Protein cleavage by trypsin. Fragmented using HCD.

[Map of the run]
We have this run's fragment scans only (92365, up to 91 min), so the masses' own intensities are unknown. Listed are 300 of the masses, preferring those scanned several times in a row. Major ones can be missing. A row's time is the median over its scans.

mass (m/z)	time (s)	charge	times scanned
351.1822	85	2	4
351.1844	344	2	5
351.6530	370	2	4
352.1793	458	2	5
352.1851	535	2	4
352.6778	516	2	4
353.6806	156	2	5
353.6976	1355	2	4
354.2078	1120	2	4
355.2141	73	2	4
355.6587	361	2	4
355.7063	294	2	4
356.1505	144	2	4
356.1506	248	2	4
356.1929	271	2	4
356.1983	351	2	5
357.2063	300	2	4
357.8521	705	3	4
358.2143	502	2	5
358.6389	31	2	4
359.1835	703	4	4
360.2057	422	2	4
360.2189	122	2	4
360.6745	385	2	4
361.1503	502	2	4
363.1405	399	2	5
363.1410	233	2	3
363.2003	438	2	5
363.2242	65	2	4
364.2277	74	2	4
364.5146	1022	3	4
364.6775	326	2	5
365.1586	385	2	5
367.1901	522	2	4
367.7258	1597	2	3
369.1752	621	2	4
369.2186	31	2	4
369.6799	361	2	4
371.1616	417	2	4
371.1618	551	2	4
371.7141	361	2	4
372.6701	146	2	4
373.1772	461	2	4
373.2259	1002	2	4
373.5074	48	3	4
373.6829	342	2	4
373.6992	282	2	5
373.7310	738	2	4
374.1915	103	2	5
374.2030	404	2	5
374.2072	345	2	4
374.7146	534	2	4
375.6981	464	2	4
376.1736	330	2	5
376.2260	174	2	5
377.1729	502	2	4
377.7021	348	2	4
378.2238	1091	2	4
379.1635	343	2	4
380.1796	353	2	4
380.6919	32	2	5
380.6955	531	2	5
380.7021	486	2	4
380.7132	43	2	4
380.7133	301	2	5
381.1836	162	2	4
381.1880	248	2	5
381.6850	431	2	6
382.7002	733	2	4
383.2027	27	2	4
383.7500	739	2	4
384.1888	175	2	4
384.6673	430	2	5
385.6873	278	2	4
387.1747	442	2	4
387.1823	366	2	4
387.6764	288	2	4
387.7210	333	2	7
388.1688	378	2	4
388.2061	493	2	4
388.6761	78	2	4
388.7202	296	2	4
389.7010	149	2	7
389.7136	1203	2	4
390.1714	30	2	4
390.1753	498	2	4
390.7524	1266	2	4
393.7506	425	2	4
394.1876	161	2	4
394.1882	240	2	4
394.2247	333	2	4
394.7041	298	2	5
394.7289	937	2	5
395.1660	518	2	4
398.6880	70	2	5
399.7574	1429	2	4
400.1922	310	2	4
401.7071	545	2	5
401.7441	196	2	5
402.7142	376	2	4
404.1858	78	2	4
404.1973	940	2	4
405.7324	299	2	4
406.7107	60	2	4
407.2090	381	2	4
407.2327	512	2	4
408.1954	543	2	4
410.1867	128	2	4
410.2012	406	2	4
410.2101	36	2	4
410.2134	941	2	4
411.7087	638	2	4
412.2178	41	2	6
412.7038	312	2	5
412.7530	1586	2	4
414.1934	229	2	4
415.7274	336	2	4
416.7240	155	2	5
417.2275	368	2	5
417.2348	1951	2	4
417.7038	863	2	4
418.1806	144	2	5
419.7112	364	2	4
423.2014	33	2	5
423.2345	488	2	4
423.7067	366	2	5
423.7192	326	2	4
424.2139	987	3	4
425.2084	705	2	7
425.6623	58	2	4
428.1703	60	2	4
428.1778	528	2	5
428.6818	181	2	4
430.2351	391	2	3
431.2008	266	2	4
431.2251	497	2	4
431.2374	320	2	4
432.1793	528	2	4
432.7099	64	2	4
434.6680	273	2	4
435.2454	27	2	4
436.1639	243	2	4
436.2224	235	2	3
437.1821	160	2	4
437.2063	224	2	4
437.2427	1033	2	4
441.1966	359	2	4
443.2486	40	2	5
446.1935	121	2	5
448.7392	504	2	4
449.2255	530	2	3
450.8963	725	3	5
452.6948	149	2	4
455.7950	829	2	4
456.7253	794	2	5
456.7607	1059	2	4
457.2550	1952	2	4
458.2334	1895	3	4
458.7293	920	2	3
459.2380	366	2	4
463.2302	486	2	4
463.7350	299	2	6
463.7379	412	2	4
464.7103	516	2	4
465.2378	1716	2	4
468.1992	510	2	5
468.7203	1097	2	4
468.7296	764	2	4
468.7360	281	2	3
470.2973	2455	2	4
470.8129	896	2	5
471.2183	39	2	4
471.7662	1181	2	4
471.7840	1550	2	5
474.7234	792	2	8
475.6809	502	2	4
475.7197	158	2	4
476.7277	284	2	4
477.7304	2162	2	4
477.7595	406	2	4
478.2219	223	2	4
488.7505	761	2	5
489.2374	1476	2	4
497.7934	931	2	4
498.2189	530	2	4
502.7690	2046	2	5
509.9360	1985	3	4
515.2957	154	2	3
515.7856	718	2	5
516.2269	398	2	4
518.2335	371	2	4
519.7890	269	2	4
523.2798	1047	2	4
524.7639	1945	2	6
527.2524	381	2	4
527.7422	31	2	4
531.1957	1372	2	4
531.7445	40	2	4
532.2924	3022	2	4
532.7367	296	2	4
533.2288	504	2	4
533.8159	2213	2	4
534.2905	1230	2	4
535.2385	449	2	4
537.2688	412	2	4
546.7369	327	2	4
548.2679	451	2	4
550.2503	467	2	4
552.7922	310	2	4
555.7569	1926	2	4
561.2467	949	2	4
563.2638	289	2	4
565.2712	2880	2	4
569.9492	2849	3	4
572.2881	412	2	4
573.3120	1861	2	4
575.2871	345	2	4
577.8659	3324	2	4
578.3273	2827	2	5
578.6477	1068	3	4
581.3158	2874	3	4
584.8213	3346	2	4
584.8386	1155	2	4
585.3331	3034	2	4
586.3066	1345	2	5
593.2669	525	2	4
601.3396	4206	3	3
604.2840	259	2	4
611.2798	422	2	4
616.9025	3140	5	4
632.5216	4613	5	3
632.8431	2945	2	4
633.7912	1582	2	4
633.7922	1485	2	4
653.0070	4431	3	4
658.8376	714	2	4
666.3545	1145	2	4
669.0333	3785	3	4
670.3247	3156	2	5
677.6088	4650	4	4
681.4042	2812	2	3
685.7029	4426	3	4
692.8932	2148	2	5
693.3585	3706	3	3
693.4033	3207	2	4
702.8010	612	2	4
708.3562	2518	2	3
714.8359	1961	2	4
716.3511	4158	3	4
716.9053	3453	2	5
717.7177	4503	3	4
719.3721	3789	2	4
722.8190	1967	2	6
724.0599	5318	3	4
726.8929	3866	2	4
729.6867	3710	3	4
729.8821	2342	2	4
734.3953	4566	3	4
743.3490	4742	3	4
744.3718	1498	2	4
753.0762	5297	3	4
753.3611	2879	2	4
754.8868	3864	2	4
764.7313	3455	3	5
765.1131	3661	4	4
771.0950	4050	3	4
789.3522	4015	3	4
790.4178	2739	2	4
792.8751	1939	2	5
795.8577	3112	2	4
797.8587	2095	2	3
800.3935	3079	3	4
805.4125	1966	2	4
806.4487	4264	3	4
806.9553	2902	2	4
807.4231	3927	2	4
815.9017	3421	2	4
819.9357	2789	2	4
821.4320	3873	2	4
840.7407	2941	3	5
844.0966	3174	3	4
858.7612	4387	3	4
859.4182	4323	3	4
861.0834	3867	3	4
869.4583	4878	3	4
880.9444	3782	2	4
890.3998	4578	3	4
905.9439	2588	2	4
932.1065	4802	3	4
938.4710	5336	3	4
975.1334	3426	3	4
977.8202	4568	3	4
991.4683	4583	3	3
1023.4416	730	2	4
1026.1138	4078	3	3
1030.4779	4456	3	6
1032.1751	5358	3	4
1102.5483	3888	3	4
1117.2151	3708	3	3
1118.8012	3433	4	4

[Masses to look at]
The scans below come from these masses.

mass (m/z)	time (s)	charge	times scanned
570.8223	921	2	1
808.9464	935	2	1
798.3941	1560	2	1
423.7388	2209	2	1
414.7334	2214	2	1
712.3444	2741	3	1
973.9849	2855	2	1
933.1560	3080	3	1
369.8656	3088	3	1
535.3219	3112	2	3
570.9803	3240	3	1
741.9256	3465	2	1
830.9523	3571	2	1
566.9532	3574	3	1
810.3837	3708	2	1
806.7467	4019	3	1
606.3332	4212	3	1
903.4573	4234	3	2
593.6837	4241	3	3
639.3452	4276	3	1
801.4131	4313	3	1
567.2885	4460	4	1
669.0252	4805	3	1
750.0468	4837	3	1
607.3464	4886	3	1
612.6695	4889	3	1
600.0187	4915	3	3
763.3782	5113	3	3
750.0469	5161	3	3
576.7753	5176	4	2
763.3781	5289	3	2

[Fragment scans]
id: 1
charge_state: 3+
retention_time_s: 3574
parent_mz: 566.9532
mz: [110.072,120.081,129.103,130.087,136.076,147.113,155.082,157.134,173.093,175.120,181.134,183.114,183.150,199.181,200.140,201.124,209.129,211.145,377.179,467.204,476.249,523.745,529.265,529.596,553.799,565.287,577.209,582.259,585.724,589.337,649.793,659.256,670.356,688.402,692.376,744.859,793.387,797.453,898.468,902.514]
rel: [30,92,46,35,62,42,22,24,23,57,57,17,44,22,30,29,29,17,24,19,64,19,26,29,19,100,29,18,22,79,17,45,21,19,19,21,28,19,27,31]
Match: IPLSSQLPGDMVYIK + a calcium ion in place of two protons (+37.947 Da) (site open) (confidence 0.40)
Identified fragments: y1 = 147.113, y13++ = 744.859, y14++ = 793.387, b2 = 211.145, y1-H2O = 129.103, y1-NH3 = 130.087, a2 = 183.150, Imm-Y = 136.076

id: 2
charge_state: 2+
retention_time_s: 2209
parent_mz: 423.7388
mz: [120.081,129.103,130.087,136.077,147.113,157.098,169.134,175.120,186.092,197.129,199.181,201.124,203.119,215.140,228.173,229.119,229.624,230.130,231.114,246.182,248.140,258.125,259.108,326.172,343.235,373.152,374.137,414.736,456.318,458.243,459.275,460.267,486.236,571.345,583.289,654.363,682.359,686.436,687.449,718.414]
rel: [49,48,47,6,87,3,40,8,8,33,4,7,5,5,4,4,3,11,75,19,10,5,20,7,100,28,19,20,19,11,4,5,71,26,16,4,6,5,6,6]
Match: QFDLPVK (confidence 0.99)
Identified fragments: y1 = 147.113, y2 = 246.182, y3 = 343.235, y4 = 456.318, y5 = 571.345, y6 = 718.414, y1-H2O = 129.103, y1-NH3 = 130.087, y2-H2O = 228.173, b2-H2O = 258.125, b2-NH3 = 259.108, b3-H2O = 373.152, b3-NH3 = 374.137, b4-H2O = 486.236, b5-H2O = 583.289, b6-H2O = 682.359, a2 = 248.140, prec-H2O++ = 414.736, int(PV-CO) = 169.134, int(PV) = 197.129, int(DL-CO) = 201.124, int(DL) = 229.119, int(DLP) = 326.172, Imm-F = 120.081

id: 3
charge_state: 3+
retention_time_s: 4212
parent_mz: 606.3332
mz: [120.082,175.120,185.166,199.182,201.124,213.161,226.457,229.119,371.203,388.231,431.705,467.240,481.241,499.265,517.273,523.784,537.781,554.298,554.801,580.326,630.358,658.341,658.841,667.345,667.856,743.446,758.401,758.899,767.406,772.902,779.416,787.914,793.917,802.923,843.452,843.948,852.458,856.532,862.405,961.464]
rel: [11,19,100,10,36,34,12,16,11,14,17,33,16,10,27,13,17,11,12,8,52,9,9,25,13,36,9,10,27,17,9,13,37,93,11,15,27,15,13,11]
Match: LVASLPEGGVLLLENVR plus a calcium ion in place of two protons (+37.947 Da), site not determined (confidence 0.90)
Identified fragments: y1 = 175.120, y3 = 388.231, y4 = 517.273, y5 = 630.358, y6 = 743.446, y7 = 856.532, y12++ = 667.345, y14++ = 767.406, y15++ = 802.923, y16++ = 852.458, b2 = 213.161, b9 = 862.405, b10 = 961.464, y3-NH3 = 371.203, y4-H2O = 499.265, y12-H2O++ = 658.341, y12-NH3++ = 658.841, y14-H2O++ = 758.401, y14-NH3++ = 758.899, y15-H2O++ = 793.917, y16-H2O++ = 843.452, y16-NH3++ = 843.948, a2 = 185.166, int(SL) = 201.124

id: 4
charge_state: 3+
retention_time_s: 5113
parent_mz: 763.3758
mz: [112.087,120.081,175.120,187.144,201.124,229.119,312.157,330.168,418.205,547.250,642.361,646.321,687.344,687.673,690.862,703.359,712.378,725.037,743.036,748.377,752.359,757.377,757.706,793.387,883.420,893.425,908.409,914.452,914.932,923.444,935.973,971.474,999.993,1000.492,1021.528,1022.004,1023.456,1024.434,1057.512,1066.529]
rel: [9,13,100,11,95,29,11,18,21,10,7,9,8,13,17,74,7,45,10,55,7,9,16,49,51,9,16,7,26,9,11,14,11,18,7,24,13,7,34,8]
Match: none found

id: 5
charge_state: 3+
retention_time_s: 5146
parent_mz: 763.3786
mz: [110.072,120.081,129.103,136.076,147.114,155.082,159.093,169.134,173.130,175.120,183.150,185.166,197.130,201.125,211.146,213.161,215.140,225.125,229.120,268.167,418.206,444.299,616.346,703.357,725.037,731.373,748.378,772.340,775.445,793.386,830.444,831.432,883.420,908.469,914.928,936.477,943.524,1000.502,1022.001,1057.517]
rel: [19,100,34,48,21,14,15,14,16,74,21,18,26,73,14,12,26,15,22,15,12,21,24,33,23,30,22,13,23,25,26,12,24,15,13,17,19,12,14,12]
Match: DITLGFVDLLRDDFVEQDR, carrying a sodium ion in place of a proton (+21.982 Da) at an undetermined site (confidence 0.35)
Identified fragments: y1 = 175.120, y3 = 418.206, y6 = 793.386, y11++ = 703.357, y18+++ = 725.037, b2 = 229.120, b8 = 883.420, b13++ = 748.378, b18++ = 1057.517, y15-NH3++ = 914.928, y17-NH3++ = 1022.001, a2 = 201.125, int(IT-H2O) = 197.130, int(IT) = 215.140, Imm-F = 120.081

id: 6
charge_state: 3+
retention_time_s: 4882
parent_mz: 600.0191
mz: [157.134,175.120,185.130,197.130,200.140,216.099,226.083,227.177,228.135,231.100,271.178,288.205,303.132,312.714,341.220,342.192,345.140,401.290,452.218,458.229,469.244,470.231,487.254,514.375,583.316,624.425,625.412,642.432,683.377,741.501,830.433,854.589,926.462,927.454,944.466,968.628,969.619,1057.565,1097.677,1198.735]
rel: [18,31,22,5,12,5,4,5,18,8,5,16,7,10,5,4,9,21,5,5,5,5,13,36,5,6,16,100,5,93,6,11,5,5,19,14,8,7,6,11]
Match: IASTNITENIVQILLR (confidence 0.99)
Identified fragments: y1 = 175.120, y2 = 288.205, y3 = 401.290, y4 = 514.375, y5 = 642.432, y6 = 741.501, y7 = 854.589, y8 = 968.628, y9 = 1097.677, y10 = 1198.735, b2 = 185.130, b5 = 487.254, b8 = 830.433, b9 = 944.466, b10 = 1057.565, y2-NH3 = 271.178, y5-NH3 = 625.412, b5-H2O = 469.244, b5-NH3 = 470.231, b6-NH3 = 583.316, b7-H2O = 683.377, b9-H2O = 926.462, b9-NH3 = 927.454, a2 = 157.134, int(NI-CO) = 200.140, int(TN) = 216.099, int(IL) = 227.177, int(NI) = 228.135, int(TE) = 231.100, int(STN) = 303.132, int(IVQ) = 341.220, int(TEN) = 345.140, int(NITE) = 458.229

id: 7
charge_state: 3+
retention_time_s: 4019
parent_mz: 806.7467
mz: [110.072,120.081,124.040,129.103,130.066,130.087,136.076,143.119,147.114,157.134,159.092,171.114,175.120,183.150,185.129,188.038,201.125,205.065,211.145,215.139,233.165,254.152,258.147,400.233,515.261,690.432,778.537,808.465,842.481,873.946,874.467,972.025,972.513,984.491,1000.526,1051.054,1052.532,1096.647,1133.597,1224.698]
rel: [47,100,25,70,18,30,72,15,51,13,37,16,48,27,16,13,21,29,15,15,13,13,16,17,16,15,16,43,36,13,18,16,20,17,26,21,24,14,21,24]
Match: GM(ox)LTGPVTILNWSFVRDDQPR (confidence 0.90)
Identified fragments: y1 = 175.120, y3 = 400.233, y4 = 515.261, y16++ = 972.025, y17++ = 1000.526, y18++ = 1051.054, b2 = 205.065, b3-CH4SO = 254.152, Imm-F = 120.081, Imm-W = 159.092

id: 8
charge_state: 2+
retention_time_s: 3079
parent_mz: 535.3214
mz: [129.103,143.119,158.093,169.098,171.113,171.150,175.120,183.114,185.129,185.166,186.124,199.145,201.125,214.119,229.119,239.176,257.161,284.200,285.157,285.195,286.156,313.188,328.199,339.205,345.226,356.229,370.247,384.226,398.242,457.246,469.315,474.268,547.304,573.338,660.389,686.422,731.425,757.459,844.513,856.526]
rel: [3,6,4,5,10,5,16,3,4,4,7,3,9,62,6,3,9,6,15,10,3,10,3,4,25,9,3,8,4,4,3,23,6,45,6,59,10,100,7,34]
Match: GGVVALVEGLR (confidence 0.99)
Identified fragments: y1 = 175.120, y3 = 345.226, y4 = 474.268, y5 = 573.338, y6 = 686.422, y7 = 757.459, y8 = 856.526, b3 = 214.119, b4 = 313.188, b5 = 384.226, y1-NH3 = 158.093, y3-NH3 = 328.199, y4-NH3 = 457.246, a3 = 186.124, a4 = 285.195, a5 = 356.229, int(VA-CO) = 143.119, int(VA) = 171.113, int(VV-CO) = 171.150, int(AL) = 185.129, int(VV) = 199.145, int(VE-CO) = 201.125, int(VE) = 229.119, int(VAL) = 284.200

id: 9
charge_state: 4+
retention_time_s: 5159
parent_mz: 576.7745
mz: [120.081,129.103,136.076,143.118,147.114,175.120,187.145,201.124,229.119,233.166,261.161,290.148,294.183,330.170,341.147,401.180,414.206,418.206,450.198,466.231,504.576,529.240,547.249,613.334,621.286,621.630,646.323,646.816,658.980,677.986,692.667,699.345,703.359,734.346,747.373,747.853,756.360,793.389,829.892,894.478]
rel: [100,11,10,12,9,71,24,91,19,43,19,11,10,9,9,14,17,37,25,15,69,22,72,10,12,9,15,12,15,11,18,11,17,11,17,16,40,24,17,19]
Match: DITLGFVDLLRDDFVEQDR, carrying a calcium ion in place of two protons (+37.947 Da) at an undetermined site (confidence 0.90)
Identified fragments: y1 = 175.120, y2 = 290.148, y3 = 418.206, y4 = 547.249, y5 = 646.323, y6 = 793.389, y10++ = 646.816, y11++ = 703.359, y15+++ = 621.286, y16+++ = 658.980, y17+++ = 692.667, b2 = 229.119, b3 = 330.170, b13++ = 756.360, b14++ = 829.892, y3-NH3 = 401.180, y4-H2O = 529.240, b13-NH3++ = 747.853, a2 = 201.124, Imm-F = 120.081

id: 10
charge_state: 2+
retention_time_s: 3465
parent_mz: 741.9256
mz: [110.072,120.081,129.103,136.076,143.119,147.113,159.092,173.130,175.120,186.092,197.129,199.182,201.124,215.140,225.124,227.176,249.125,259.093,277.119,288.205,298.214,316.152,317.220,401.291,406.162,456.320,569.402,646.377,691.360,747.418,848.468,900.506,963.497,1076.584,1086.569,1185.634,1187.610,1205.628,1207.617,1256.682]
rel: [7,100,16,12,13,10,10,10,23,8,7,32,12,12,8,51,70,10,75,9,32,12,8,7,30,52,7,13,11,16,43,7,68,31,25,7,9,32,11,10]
Match: LLAVGETDDIPLVK (confidence 0.50); or ILAVGETDDIPLVK (confidence 0.50)
I/L variants: identical fragment masses.
Identified fragments, assuming the first: y1 = 147.113, y4 = 456.320, y5 = 569.402, y8 = 900.506, y10 = 1086.569, y11 = 1185.634, y12 = 1256.682, b2 = 227.176, b3 = 298.214, y1-H2O = 129.103, a2 = 199.182
Further peaks fit a co-eluting peptide: FEELDTTNMLLR, 2+, precursor 741.37. Ions: y1 = 175.120, b2 = 277.119, y2 = 288.205, y3 = 401.291, b3 = 406.162, y5 = 646.377, y6 = 747.418, y7 = 848.468, y8 = 963.497, y9 = 1076.584, y10 = 1205.628

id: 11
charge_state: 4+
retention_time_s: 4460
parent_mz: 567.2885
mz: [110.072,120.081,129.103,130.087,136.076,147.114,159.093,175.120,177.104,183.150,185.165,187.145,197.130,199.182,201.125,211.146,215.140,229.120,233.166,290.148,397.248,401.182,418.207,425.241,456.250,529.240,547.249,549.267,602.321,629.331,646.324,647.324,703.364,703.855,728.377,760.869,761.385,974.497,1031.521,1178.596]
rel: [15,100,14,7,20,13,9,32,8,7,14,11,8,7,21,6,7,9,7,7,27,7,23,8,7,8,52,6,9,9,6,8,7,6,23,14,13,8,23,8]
Compared with scan 9, this peptide measures about 37.94 Da lighter. The peaks in common include scan 9's b2, y1, y2, y3, y4, y5 and y11++.
Match: DITLGFVDLLRDDFVEQDR (confidence 0.90)
Identified fragments: y1 = 175.120, y2 = 290.148, y3 = 418.207, y4 = 547.249, y5 = 646.324, y11++ = 703.364, y12++ = 760.869, b2 = 229.120, y3-NH3 = 401.182, y4-H2O = 529.240, b4-H2O = 425.241, b6-H2O = 629.331, b13-H2O++ = 728.377, a2 = 201.125, int(IT-CO) = 187.145, int(IT-H2O) = 197.130, int(IT) = 215.140, Imm-F = 120.081

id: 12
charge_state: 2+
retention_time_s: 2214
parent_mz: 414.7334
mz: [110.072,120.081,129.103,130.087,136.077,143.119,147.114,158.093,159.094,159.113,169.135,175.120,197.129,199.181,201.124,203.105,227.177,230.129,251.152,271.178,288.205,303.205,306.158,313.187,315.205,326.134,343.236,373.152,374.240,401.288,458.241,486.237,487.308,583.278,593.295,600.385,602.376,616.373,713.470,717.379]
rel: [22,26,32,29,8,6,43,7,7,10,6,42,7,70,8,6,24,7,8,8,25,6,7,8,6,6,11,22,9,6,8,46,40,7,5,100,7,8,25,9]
Match: QFD(-h2o)LPVK (confidence 0.65)
Identified fragments: y1 = 147.114, y3 = 343.236, b3 = 373.152, b4 = 486.237, y1-H2O = 129.103, y1-NH3 = 130.087, a4 = 458.241, Imm-F = 120.081

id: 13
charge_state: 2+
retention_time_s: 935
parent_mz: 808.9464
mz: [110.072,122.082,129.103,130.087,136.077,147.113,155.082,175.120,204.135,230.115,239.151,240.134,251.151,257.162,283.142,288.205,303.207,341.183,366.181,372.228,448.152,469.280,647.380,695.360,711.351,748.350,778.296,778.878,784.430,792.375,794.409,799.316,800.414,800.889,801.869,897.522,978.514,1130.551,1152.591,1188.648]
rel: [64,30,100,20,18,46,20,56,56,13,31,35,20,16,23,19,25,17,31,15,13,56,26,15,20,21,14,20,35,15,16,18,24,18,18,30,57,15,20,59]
Match: unidentified

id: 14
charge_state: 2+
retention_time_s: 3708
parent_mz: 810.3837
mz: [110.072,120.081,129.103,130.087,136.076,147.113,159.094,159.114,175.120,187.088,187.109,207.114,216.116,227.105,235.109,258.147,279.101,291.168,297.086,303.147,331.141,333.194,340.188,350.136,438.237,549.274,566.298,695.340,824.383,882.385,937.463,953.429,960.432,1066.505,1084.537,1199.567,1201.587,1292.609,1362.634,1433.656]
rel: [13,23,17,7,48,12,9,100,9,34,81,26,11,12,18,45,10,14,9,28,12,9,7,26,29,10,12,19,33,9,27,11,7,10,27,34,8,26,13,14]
Match: SVAYDFLEEQFGSK (confidence 0.99)
Identified fragments: y1 = 147.113, y3 = 291.168, y4 = 438.237, y5 = 566.298, y6 = 695.340, y7 = 824.383, y8 = 937.463, y9 = 1084.537, y10 = 1199.567, y11 = 1362.634, y12 = 1433.656, b2 = 187.109, b3 = 258.147, y1-H2O = 129.103, y1-NH3 = 130.087, y5-NH3 = 549.274, a2 = 159.114, int(AY-CO) = 207.114, int(AY) = 235.109, int(YD) = 279.101, int(AYD) = 350.136, Imm-F = 120.081, Imm-Y = 136.076

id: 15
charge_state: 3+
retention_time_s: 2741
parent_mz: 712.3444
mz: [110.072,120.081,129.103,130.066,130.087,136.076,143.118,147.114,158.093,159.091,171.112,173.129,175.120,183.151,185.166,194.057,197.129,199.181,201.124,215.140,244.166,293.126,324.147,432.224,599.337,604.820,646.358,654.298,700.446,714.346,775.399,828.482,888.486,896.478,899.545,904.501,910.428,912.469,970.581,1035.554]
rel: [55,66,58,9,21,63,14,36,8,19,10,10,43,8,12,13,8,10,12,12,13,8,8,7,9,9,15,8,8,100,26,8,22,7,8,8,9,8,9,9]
Match: HWGSSVSGSNTFIETLQER (confidence 0.90)
Identified fragments: y1 = 175.120, y3 = 432.224, y5 = 646.358, y6 = 775.399, y7 = 888.486, y8 = 1035.554, b2 = 324.147, b6 = 654.298, y1-NH3 = 158.093, Imm-H = 110.072, Imm-F = 120.081, Imm-W = 159.091

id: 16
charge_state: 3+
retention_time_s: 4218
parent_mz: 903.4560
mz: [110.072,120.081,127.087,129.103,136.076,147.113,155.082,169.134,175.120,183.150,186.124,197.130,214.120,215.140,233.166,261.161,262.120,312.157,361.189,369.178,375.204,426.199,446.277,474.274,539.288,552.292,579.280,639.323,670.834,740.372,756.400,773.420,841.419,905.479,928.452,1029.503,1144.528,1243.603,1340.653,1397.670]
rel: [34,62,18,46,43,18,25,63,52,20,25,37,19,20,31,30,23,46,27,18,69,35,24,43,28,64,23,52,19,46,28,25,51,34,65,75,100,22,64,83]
Match: IFNVLGEPVDNLGPVDTSTMSPIHR (confidence 0.90)
Identified fragments: y1 = 175.120, y6 = 740.372, y7 = 841.419, y8 = 928.452, y9 = 1029.503, y10 = 1144.528, y11 = 1243.603, y12 = 1340.653, y12++ = 670.834, y13 = 1397.670, b2 = 261.161, b3 = 375.204, b4 = 474.274, b7 = 773.420, b7-NH3 = 756.400, a2 = 233.166, a4 = 446.277, int(GP-CO) = 127.087, int(GP) = 155.082, int(PVDN) = 426.199, Imm-H = 110.072, Imm-F = 120.081

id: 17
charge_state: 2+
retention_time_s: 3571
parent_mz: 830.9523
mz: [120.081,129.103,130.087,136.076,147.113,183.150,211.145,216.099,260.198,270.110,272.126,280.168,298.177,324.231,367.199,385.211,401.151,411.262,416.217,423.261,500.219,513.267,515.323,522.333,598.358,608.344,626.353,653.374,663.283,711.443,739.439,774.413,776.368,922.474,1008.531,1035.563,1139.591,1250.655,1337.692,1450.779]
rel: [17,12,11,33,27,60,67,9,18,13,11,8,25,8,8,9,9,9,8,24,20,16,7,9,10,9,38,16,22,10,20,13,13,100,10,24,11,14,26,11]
Match: IPLSSQLPGDMVYIK (confidence 0.99)
Identified fragments: y1 = 147.113, y2 = 260.198, y3 = 423.261, y4 = 522.333, y5 = 653.374, y8 = 922.474, y9 = 1035.563, y11 = 1250.655, y12 = 1337.692, y13 = 1450.779, y14++ = 774.413, b2 = 211.145, b3 = 324.231, b4 = 411.262, b6 = 626.353, b7 = 739.439, b10 = 1008.531, b11 = 1139.591, y1-H2O = 129.103, y1-NH3 = 130.087, b6-H2O = 608.344, a2 = 183.150, a6 = 598.358, a7 = 711.443, int(SQ) = 216.099, int(PGD) = 270.110, int(PLS-H2O) = 280.168, int(PLS) = 298.177, int(PLSS) = 385.211, int(PGDM) = 401.151, int(LSSQ) = 416.217, int(PGDMV) = 500.219, int(PLSSQ) = 513.267, int(PGDMVY) = 663.283, Imm-Y = 136.076

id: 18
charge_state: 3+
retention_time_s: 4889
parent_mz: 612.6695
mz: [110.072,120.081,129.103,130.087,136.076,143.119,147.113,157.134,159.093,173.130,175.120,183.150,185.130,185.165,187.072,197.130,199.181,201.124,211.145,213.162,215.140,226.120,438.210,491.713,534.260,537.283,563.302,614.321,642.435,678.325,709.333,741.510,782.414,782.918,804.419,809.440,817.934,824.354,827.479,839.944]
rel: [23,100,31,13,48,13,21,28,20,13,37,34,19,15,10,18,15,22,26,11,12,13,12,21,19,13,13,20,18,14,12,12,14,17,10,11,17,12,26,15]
Match: IASTNITENIVQILLR with a calcium ion in place of two protons (+37.947 Da) (unlocalised) (confidence 0.40)
Identified fragments: y1 = 175.120, y5 = 642.435, y6 = 741.510, y13++ = 782.918, b2 = 185.130, y14-NH3++ = 817.934, a2 = 157.134

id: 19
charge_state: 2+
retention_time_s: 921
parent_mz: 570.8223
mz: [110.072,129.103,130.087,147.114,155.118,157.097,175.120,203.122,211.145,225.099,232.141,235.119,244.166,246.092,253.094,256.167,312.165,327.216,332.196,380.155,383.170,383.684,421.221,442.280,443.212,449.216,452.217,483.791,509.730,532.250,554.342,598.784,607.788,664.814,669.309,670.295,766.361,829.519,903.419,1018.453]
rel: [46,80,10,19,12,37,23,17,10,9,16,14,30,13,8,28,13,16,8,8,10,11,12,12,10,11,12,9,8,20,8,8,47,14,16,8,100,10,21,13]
Match: SSHAITIVGQK (confidence 0.90)
Identified fragments: y1 = 147.114, y3 = 332.196, y8 = 829.519, y9++ = 483.791, b4 = 383.170, y1-H2O = 129.103, y1-NH3 = 130.087, Imm-H = 110.072

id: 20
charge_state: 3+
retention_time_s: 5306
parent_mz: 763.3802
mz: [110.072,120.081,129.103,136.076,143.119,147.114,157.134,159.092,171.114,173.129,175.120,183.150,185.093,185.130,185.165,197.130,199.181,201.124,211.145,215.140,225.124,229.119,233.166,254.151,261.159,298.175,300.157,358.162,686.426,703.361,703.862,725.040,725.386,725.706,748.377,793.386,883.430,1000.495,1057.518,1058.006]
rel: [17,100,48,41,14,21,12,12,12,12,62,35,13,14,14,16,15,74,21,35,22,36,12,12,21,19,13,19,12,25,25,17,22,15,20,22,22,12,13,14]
Match: unidentified

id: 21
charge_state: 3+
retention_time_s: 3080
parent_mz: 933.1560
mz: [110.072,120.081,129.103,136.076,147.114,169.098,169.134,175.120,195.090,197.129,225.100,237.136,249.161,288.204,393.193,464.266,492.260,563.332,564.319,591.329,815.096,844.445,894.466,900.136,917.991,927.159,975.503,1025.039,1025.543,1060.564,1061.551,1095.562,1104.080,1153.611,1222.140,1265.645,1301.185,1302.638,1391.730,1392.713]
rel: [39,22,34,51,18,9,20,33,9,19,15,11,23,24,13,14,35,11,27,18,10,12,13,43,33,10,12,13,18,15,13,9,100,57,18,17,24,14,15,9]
Match: VPASHVSAVDSSLRPSISSIQDFEIR (confidence 0.99)
Identified fragments: y1 = 175.120, y2 = 288.204, y4 = 564.319, y12 = 1391.730, y16++ = 917.991, y17++ = 975.503, y18++ = 1025.039, y19++ = 1060.564, y20++ = 1104.080, y21++ = 1153.611, y22++ = 1222.140, y23++ = 1265.645, y24++ = 1301.185, y25+++ = 900.136, b2 = 197.129, b5 = 492.260, b6 = 591.329, y20-NH3++ = 1095.562, a2 = 169.134, a5 = 464.266, a6 = 563.332, prec-H2O+++ = 927.159, int(PA) = 169.098, int(SH) = 225.100, int(HV) = 237.136, int(PASH) = 393.193, Imm-H = 110.072, Imm-F = 120.081, y18++ isotope = 1025.543

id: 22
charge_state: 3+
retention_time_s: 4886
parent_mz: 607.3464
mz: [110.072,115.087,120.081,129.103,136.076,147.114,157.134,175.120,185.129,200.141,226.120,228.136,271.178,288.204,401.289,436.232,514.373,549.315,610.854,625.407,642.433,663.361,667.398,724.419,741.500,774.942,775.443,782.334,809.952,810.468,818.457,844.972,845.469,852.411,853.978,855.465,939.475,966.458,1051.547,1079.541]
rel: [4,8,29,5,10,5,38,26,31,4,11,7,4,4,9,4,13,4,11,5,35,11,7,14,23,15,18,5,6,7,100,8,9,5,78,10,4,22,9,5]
Against scan 6, this peptide measures about 21.98 Da heavier. Shared peaks include that scan's b2, y1, y2, y3, y4, y5 and y6. Moved by the same mass: scan 6's b8 to 852.411, b9 to 966.458, b10 to 1079.541.
Match: IASTNITENIVQILLR with a sodium ion in place of a proton (+21.982 Da) (unlocalised) (confidence 0.90)
Identified fragments: y1 = 175.120, y2 = 288.204, y3 = 401.289, y4 = 514.373, y5 = 642.433, y6 = 741.500, y10++ = 610.854, y11++ = 667.398, y12++ = 724.419, y13++ = 774.942, y14++ = 818.457, y15++ = 853.978, b2 = 185.129, b8 = 852.411, b9 = 966.458, b10 = 1079.541, y2-NH3 = 271.178, y5-NH3 = 625.407, y14-NH3++ = 809.952, y15-H2O++ = 844.972, y15-NH3++ = 845.469, a2 = 157.134, a10 = 1051.547, int(NI-CO) = 200.141, int(NI) = 228.136, y13++ isotope = 775.443

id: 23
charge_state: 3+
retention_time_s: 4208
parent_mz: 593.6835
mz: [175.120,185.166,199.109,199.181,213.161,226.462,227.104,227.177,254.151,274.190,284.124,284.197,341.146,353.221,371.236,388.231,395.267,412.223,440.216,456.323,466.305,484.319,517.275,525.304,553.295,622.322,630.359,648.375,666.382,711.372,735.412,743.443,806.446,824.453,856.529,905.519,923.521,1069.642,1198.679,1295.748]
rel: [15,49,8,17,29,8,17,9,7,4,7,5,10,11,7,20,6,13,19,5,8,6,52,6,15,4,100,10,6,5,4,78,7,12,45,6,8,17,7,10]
Compared with scan 3, the neutral mass is about 37.95 Da lighter. The peaks in common include that scan's b2, y1, y3, y4, y5, y6 and y7. Shifted by that mass, divided by the ion's charge: scan 3's b9 to 824.453, b10 to 923.521, y12++ to 648.375.
Match: LVASLPEGGVLLLENVR (confidence 0.99)
Identified fragments: y1 = 175.120, y2 = 274.190, y3 = 388.231, y4 = 517.275, y5 = 630.359, y6 = 743.443, y7 = 856.529, y10 = 1069.642, y11 = 1198.679, y12 = 1295.748, y12++ = 648.375, b2 = 213.161, b3 = 284.197, b4 = 371.236, b5 = 484.319, b9 = 824.453, b10 = 923.521, b4-H2O = 353.221, b5-H2O = 466.305, b9-H2O = 806.446, b10-H2O = 905.519, a2 = 185.166, a5 = 456.323, int(PE-CO) = 199.109, int(LL-CO) = 199.181, int(PE) = 227.104, int(LL) = 227.177, int(PEG) = 284.124, int(PEGG) = 341.146, int(PEGGV) = 440.216

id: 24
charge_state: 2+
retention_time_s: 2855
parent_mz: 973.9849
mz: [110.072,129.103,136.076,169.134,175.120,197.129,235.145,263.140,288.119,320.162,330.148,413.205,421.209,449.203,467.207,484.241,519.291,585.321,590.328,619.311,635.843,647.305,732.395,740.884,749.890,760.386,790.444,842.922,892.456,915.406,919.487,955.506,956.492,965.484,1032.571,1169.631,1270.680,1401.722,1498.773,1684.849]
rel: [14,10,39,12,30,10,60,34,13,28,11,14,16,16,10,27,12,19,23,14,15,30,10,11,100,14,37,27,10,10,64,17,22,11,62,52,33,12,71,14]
Match: YVGEPMTHLESIASSAVR (confidence 0.99)
Identified fragments: y1 = 175.120, y5 = 519.291, y6 = 590.328, y8 = 790.444, y9 = 919.487, y10 = 1032.571, y11 = 1169.631, y11++ = 585.321, y12 = 1270.680, y12++ = 635.843, y13 = 1401.722, y14 = 1498.773, y14++ = 749.890, y16 = 1684.849, y16++ = 842.922, y17++ = 892.456, b2 = 263.140, b3 = 320.162, b4 = 449.203, b8 = 915.406, y14-H2O++ = 740.884, a2 = 235.145, a4 = 421.209, prec-NH3++ = 965.484, int(PMT) = 330.148, int(PMTH) = 467.207, Imm-H = 110.072, Imm-Y = 136.076

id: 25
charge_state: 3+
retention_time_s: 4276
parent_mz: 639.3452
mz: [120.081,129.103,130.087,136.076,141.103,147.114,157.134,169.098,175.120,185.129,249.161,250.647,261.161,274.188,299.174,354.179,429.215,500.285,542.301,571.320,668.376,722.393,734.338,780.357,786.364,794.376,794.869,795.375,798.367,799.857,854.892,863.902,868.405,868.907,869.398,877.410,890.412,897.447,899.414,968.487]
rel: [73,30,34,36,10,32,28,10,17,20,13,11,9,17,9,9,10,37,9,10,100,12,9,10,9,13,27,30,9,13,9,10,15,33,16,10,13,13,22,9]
Match: YLQGLFLLANDPAPEVR (confidence 0.99)
Identified fragments: y1 = 175.120, y2 = 274.188, y4 = 500.285, y4++ = 250.647, y5 = 571.320, y6 = 668.376, y8 = 897.447, y9 = 968.487, b6 = 722.393, a2 = 249.161, int(PA-CO) = 141.103, int(LA-CO) = 157.134, int(PA) = 169.098, int(LA) = 185.129, int(LF) = 261.161, int(LQG) = 299.174, Imm-F = 120.081, Imm-Y = 136.076

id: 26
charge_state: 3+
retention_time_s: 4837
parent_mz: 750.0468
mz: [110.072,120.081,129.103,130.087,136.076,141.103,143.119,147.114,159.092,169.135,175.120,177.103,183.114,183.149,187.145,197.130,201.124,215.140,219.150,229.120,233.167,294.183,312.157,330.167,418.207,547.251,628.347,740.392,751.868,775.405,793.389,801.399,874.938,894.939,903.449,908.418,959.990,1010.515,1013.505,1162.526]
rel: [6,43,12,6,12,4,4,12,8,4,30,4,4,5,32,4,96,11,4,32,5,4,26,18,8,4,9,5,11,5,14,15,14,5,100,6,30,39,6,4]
Against scan 11, this peptide measures about 18.01 Da lighter. Recurring here: scan 11's b2, y1, y3 and y4. Shifted by that mass, divided by the ion's charge: scan 11's y12++ to 751.868.
Match: DITLGFVD(-h2o)LLRDDFVEQDR (confidence 0.55); or DITLGFVDLLRD(-h2o)DFVEQDR (confidence 0.30)
Too few site-determining ions to place the modification firmly.
Identified fragments, assuming the first: y1 = 175.120, y3 = 418.207, y4 = 547.251, y6 = 793.389, y7 = 908.418, y12++ = 751.868, y13++ = 801.399, y14++ = 874.938, y15++ = 903.449, y16++ = 959.990, y17++ = 1010.515, b2 = 229.120, b3 = 330.167, y9-NH3 = 1162.526, y15-NH3++ = 894.939, b3-H2O = 312.157, a2 = 201.124, int(IT-CO) = 187.145, int(IT-H2O) = 197.130, int(IT) = 215.140, Imm-F = 120.081

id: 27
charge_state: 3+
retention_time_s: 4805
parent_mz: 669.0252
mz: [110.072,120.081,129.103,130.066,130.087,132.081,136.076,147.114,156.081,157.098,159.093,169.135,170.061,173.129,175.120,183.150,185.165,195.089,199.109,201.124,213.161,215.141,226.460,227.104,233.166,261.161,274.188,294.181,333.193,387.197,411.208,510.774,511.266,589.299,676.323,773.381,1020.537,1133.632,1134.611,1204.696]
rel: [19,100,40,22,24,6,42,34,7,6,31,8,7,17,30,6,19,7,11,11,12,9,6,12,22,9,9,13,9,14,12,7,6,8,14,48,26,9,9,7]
Match: STLLNLLAGDLVPSEGEVR with a sodium ion in place of a proton (+21.982 Da); the site is not settled (confidence 0.40)
Identified fragments: y1 = 175.120, y2 = 274.188, y5 = 589.299, y6 = 676.323, y7 = 773.381, y7++ = 387.197, b10 = 1020.537, b11 = 1133.632

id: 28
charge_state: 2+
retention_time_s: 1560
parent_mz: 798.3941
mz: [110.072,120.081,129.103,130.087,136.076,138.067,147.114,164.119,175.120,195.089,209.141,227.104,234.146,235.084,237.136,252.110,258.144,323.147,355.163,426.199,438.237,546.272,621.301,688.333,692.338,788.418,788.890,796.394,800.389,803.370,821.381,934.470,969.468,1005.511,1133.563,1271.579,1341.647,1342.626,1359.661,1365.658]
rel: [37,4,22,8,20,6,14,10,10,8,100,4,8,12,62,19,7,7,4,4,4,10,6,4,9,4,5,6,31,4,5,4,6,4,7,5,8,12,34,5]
Match: HVPEGAALEAGW(ox)NTK (confidence 0.70)
Identified fragments: y1 = 147.114, y5 = 621.301, y6 = 692.338, y7 = 821.381, y8 = 934.470, y9 = 1005.511, y11 = 1133.563, y13 = 1359.661, b2 = 237.136, y1-H2O = 129.103, y1-NH3 = 130.087, y4-H2O = 546.272, y7-H2O = 803.370, y13-H2O = 1341.647, y13-NH3 = 1342.626, a2 = 209.141, int(PE) = 227.104, int(PEGA) = 355.163, int(PEGAA) = 426.199, Imm-H = 110.072

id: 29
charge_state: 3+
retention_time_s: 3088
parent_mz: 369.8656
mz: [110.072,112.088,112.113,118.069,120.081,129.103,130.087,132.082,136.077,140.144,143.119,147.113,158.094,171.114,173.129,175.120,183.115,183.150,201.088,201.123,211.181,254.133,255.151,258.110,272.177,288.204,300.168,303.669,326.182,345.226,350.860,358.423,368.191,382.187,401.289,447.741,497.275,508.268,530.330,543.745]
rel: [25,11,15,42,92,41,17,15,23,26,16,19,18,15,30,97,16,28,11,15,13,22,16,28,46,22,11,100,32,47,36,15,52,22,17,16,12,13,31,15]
Match: GGVVALVEGLR, carrying a calcium ion in place of two protons (+37.947 Da) at an undetermined site (confidence 0.90)
Identified fragments: y1 = 175.120, y2 = 288.204, y3 = 345.226, y8++ = 447.741, y9++ = 497.275, y10+++ = 350.860, y1-NH3 = 158.094, Imm-R-NH3 = 112.088

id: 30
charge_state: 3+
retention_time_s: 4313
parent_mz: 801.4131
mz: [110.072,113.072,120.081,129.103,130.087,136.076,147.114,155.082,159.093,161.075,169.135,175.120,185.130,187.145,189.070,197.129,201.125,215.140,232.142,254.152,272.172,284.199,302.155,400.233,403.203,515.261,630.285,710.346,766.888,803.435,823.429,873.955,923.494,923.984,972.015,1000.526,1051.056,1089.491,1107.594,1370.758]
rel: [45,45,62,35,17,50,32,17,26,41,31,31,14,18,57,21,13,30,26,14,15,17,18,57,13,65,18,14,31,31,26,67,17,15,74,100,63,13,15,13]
Against scan 7, this peptide measures about 16.00 Da lighter. The peaks in common include that scan's y1, y3, y4, y16++, y17++ and y18++. Moved by the same mass: that scan's b2 to 189.070.
Match: GMLTGPVTILNWSFVRDDQPR (confidence 0.99)
Identified fragments: y1 = 175.120, y2 = 272.172, y3 = 400.233, y4 = 515.261, y5 = 630.285, y11++ = 710.346, y12++ = 766.888, y13++ = 823.429, y14++ = 873.955, y15++ = 923.494, y16++ = 972.015, y17++ = 1000.526, y18++ = 1051.056, y19++ = 1107.594, b2 = 189.070, b3 = 302.155, b4 = 403.203, a2 = 161.075, int(GP) = 155.082, int(PV-CO) = 169.135, int(LT-CO) = 187.145, int(PV) = 197.129, int(VT) = 201.125, int(LT) = 215.140, int(GPV) = 254.152, Imm-F = 120.081, Imm-W = 159.093

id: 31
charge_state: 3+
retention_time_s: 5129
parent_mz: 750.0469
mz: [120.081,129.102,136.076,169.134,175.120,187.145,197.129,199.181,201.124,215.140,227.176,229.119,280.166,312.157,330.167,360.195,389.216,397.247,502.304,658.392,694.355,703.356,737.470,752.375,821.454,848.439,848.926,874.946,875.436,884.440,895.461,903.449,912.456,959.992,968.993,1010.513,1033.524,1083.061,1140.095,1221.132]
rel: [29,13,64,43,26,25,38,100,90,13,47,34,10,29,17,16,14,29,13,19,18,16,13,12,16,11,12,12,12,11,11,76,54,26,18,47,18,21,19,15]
Match: unidentified

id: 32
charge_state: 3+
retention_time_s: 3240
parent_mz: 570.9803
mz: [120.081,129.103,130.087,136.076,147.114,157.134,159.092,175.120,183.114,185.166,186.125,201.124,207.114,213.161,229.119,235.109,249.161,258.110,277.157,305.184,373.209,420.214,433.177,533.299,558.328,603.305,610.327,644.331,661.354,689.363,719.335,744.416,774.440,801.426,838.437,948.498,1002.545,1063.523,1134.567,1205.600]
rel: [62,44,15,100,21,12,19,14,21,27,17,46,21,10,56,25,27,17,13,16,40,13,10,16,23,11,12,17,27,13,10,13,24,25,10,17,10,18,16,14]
Match: VIGPNEVEVIQLDGTK (confidence 0.99)
Identified fragments: y1 = 147.114, y3 = 305.184, y4 = 420.214, y5 = 533.299, y6 = 661.354, y7 = 774.440, y9 = 1002.545, b2 = 213.161, b6 = 610.327, b8 = 838.437, y1-H2O = 129.103, y1-NH3 = 130.087, y6-NH3 = 644.331, a2 = 185.166

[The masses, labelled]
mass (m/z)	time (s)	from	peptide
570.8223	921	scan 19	SSHAITIVGQK
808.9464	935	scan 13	unassigned
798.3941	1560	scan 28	HVPEGAALEAGW(ox)NTK (uncertain)
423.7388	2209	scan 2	QFDLPVK
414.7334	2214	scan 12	QFD(-h2o)LPVK (uncertain)
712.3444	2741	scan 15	HWGSSVSGSNTFIETLQER
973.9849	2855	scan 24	YVGEPMTHLESIASSAVR
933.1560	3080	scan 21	VPASHVSAVDSSLRPSISSIQDFEIR
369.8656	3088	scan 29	GGVVALVEGLR plus a calcium ion in place of two protons (+37.947 Da), site not determined
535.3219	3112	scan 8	GGVVALVEGLR
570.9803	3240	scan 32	VIGPNEVEVIQLDGTK
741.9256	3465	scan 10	LLAVGETDDIPLVK (I or L uncertain)
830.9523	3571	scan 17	IPLSSQLPGDMVYIK
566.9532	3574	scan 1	IPLSSQLPGDMVYIK, carrying a calcium ion in place of two protons (+37.947 Da) at an undetermined site (only a guess)
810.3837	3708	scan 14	SVAYDFLEEQFGSK
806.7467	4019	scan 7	GM(ox)LTGPVTILNWSFVRDDQPR
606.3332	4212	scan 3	LVASLPEGGVLLLENVR + a calcium ion in place of two protons (+37.947 Da) (site open)
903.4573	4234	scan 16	IFNVLGEPVDNLGPVDTSTMSPIHR
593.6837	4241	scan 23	LVASLPEGGVLLLENVR
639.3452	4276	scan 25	YLQGLFLLANDPAPEVR
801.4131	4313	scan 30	GMLTGPVTILNWSFVRDDQPR
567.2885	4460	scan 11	DITLGFVDLLRDDFVEQDR
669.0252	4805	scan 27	STLLNLLAGDLVPSEGEVR with a sodium ion in place of a proton (+21.982 Da) (unlocalised) (only a guess)
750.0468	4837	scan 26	DITLGFVD(-h2o)LLRDDFVEQDR (site uncertain)
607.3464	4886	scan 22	IASTNITENIVQILLR, carrying a sodium ion in place of a proton (+21.982 Da) at an undetermined site
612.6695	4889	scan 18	IASTNITENIVQILLR + a calcium ion in place of two protons (+37.947 Da) (site open) (only a guess)
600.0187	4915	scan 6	IASTNITENIVQILLR
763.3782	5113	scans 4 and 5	DITLGFVDLLRDDFVEQDR, carrying a sodium ion in place of a proton (+21.982 Da) at an undetermined site (only a guess)
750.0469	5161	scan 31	unassigned
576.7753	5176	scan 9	DITLGFVDLLRDDFVEQDR, carrying a calcium ion in place of two protons (+37.947 Da) at an undetermined site
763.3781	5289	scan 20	unassigned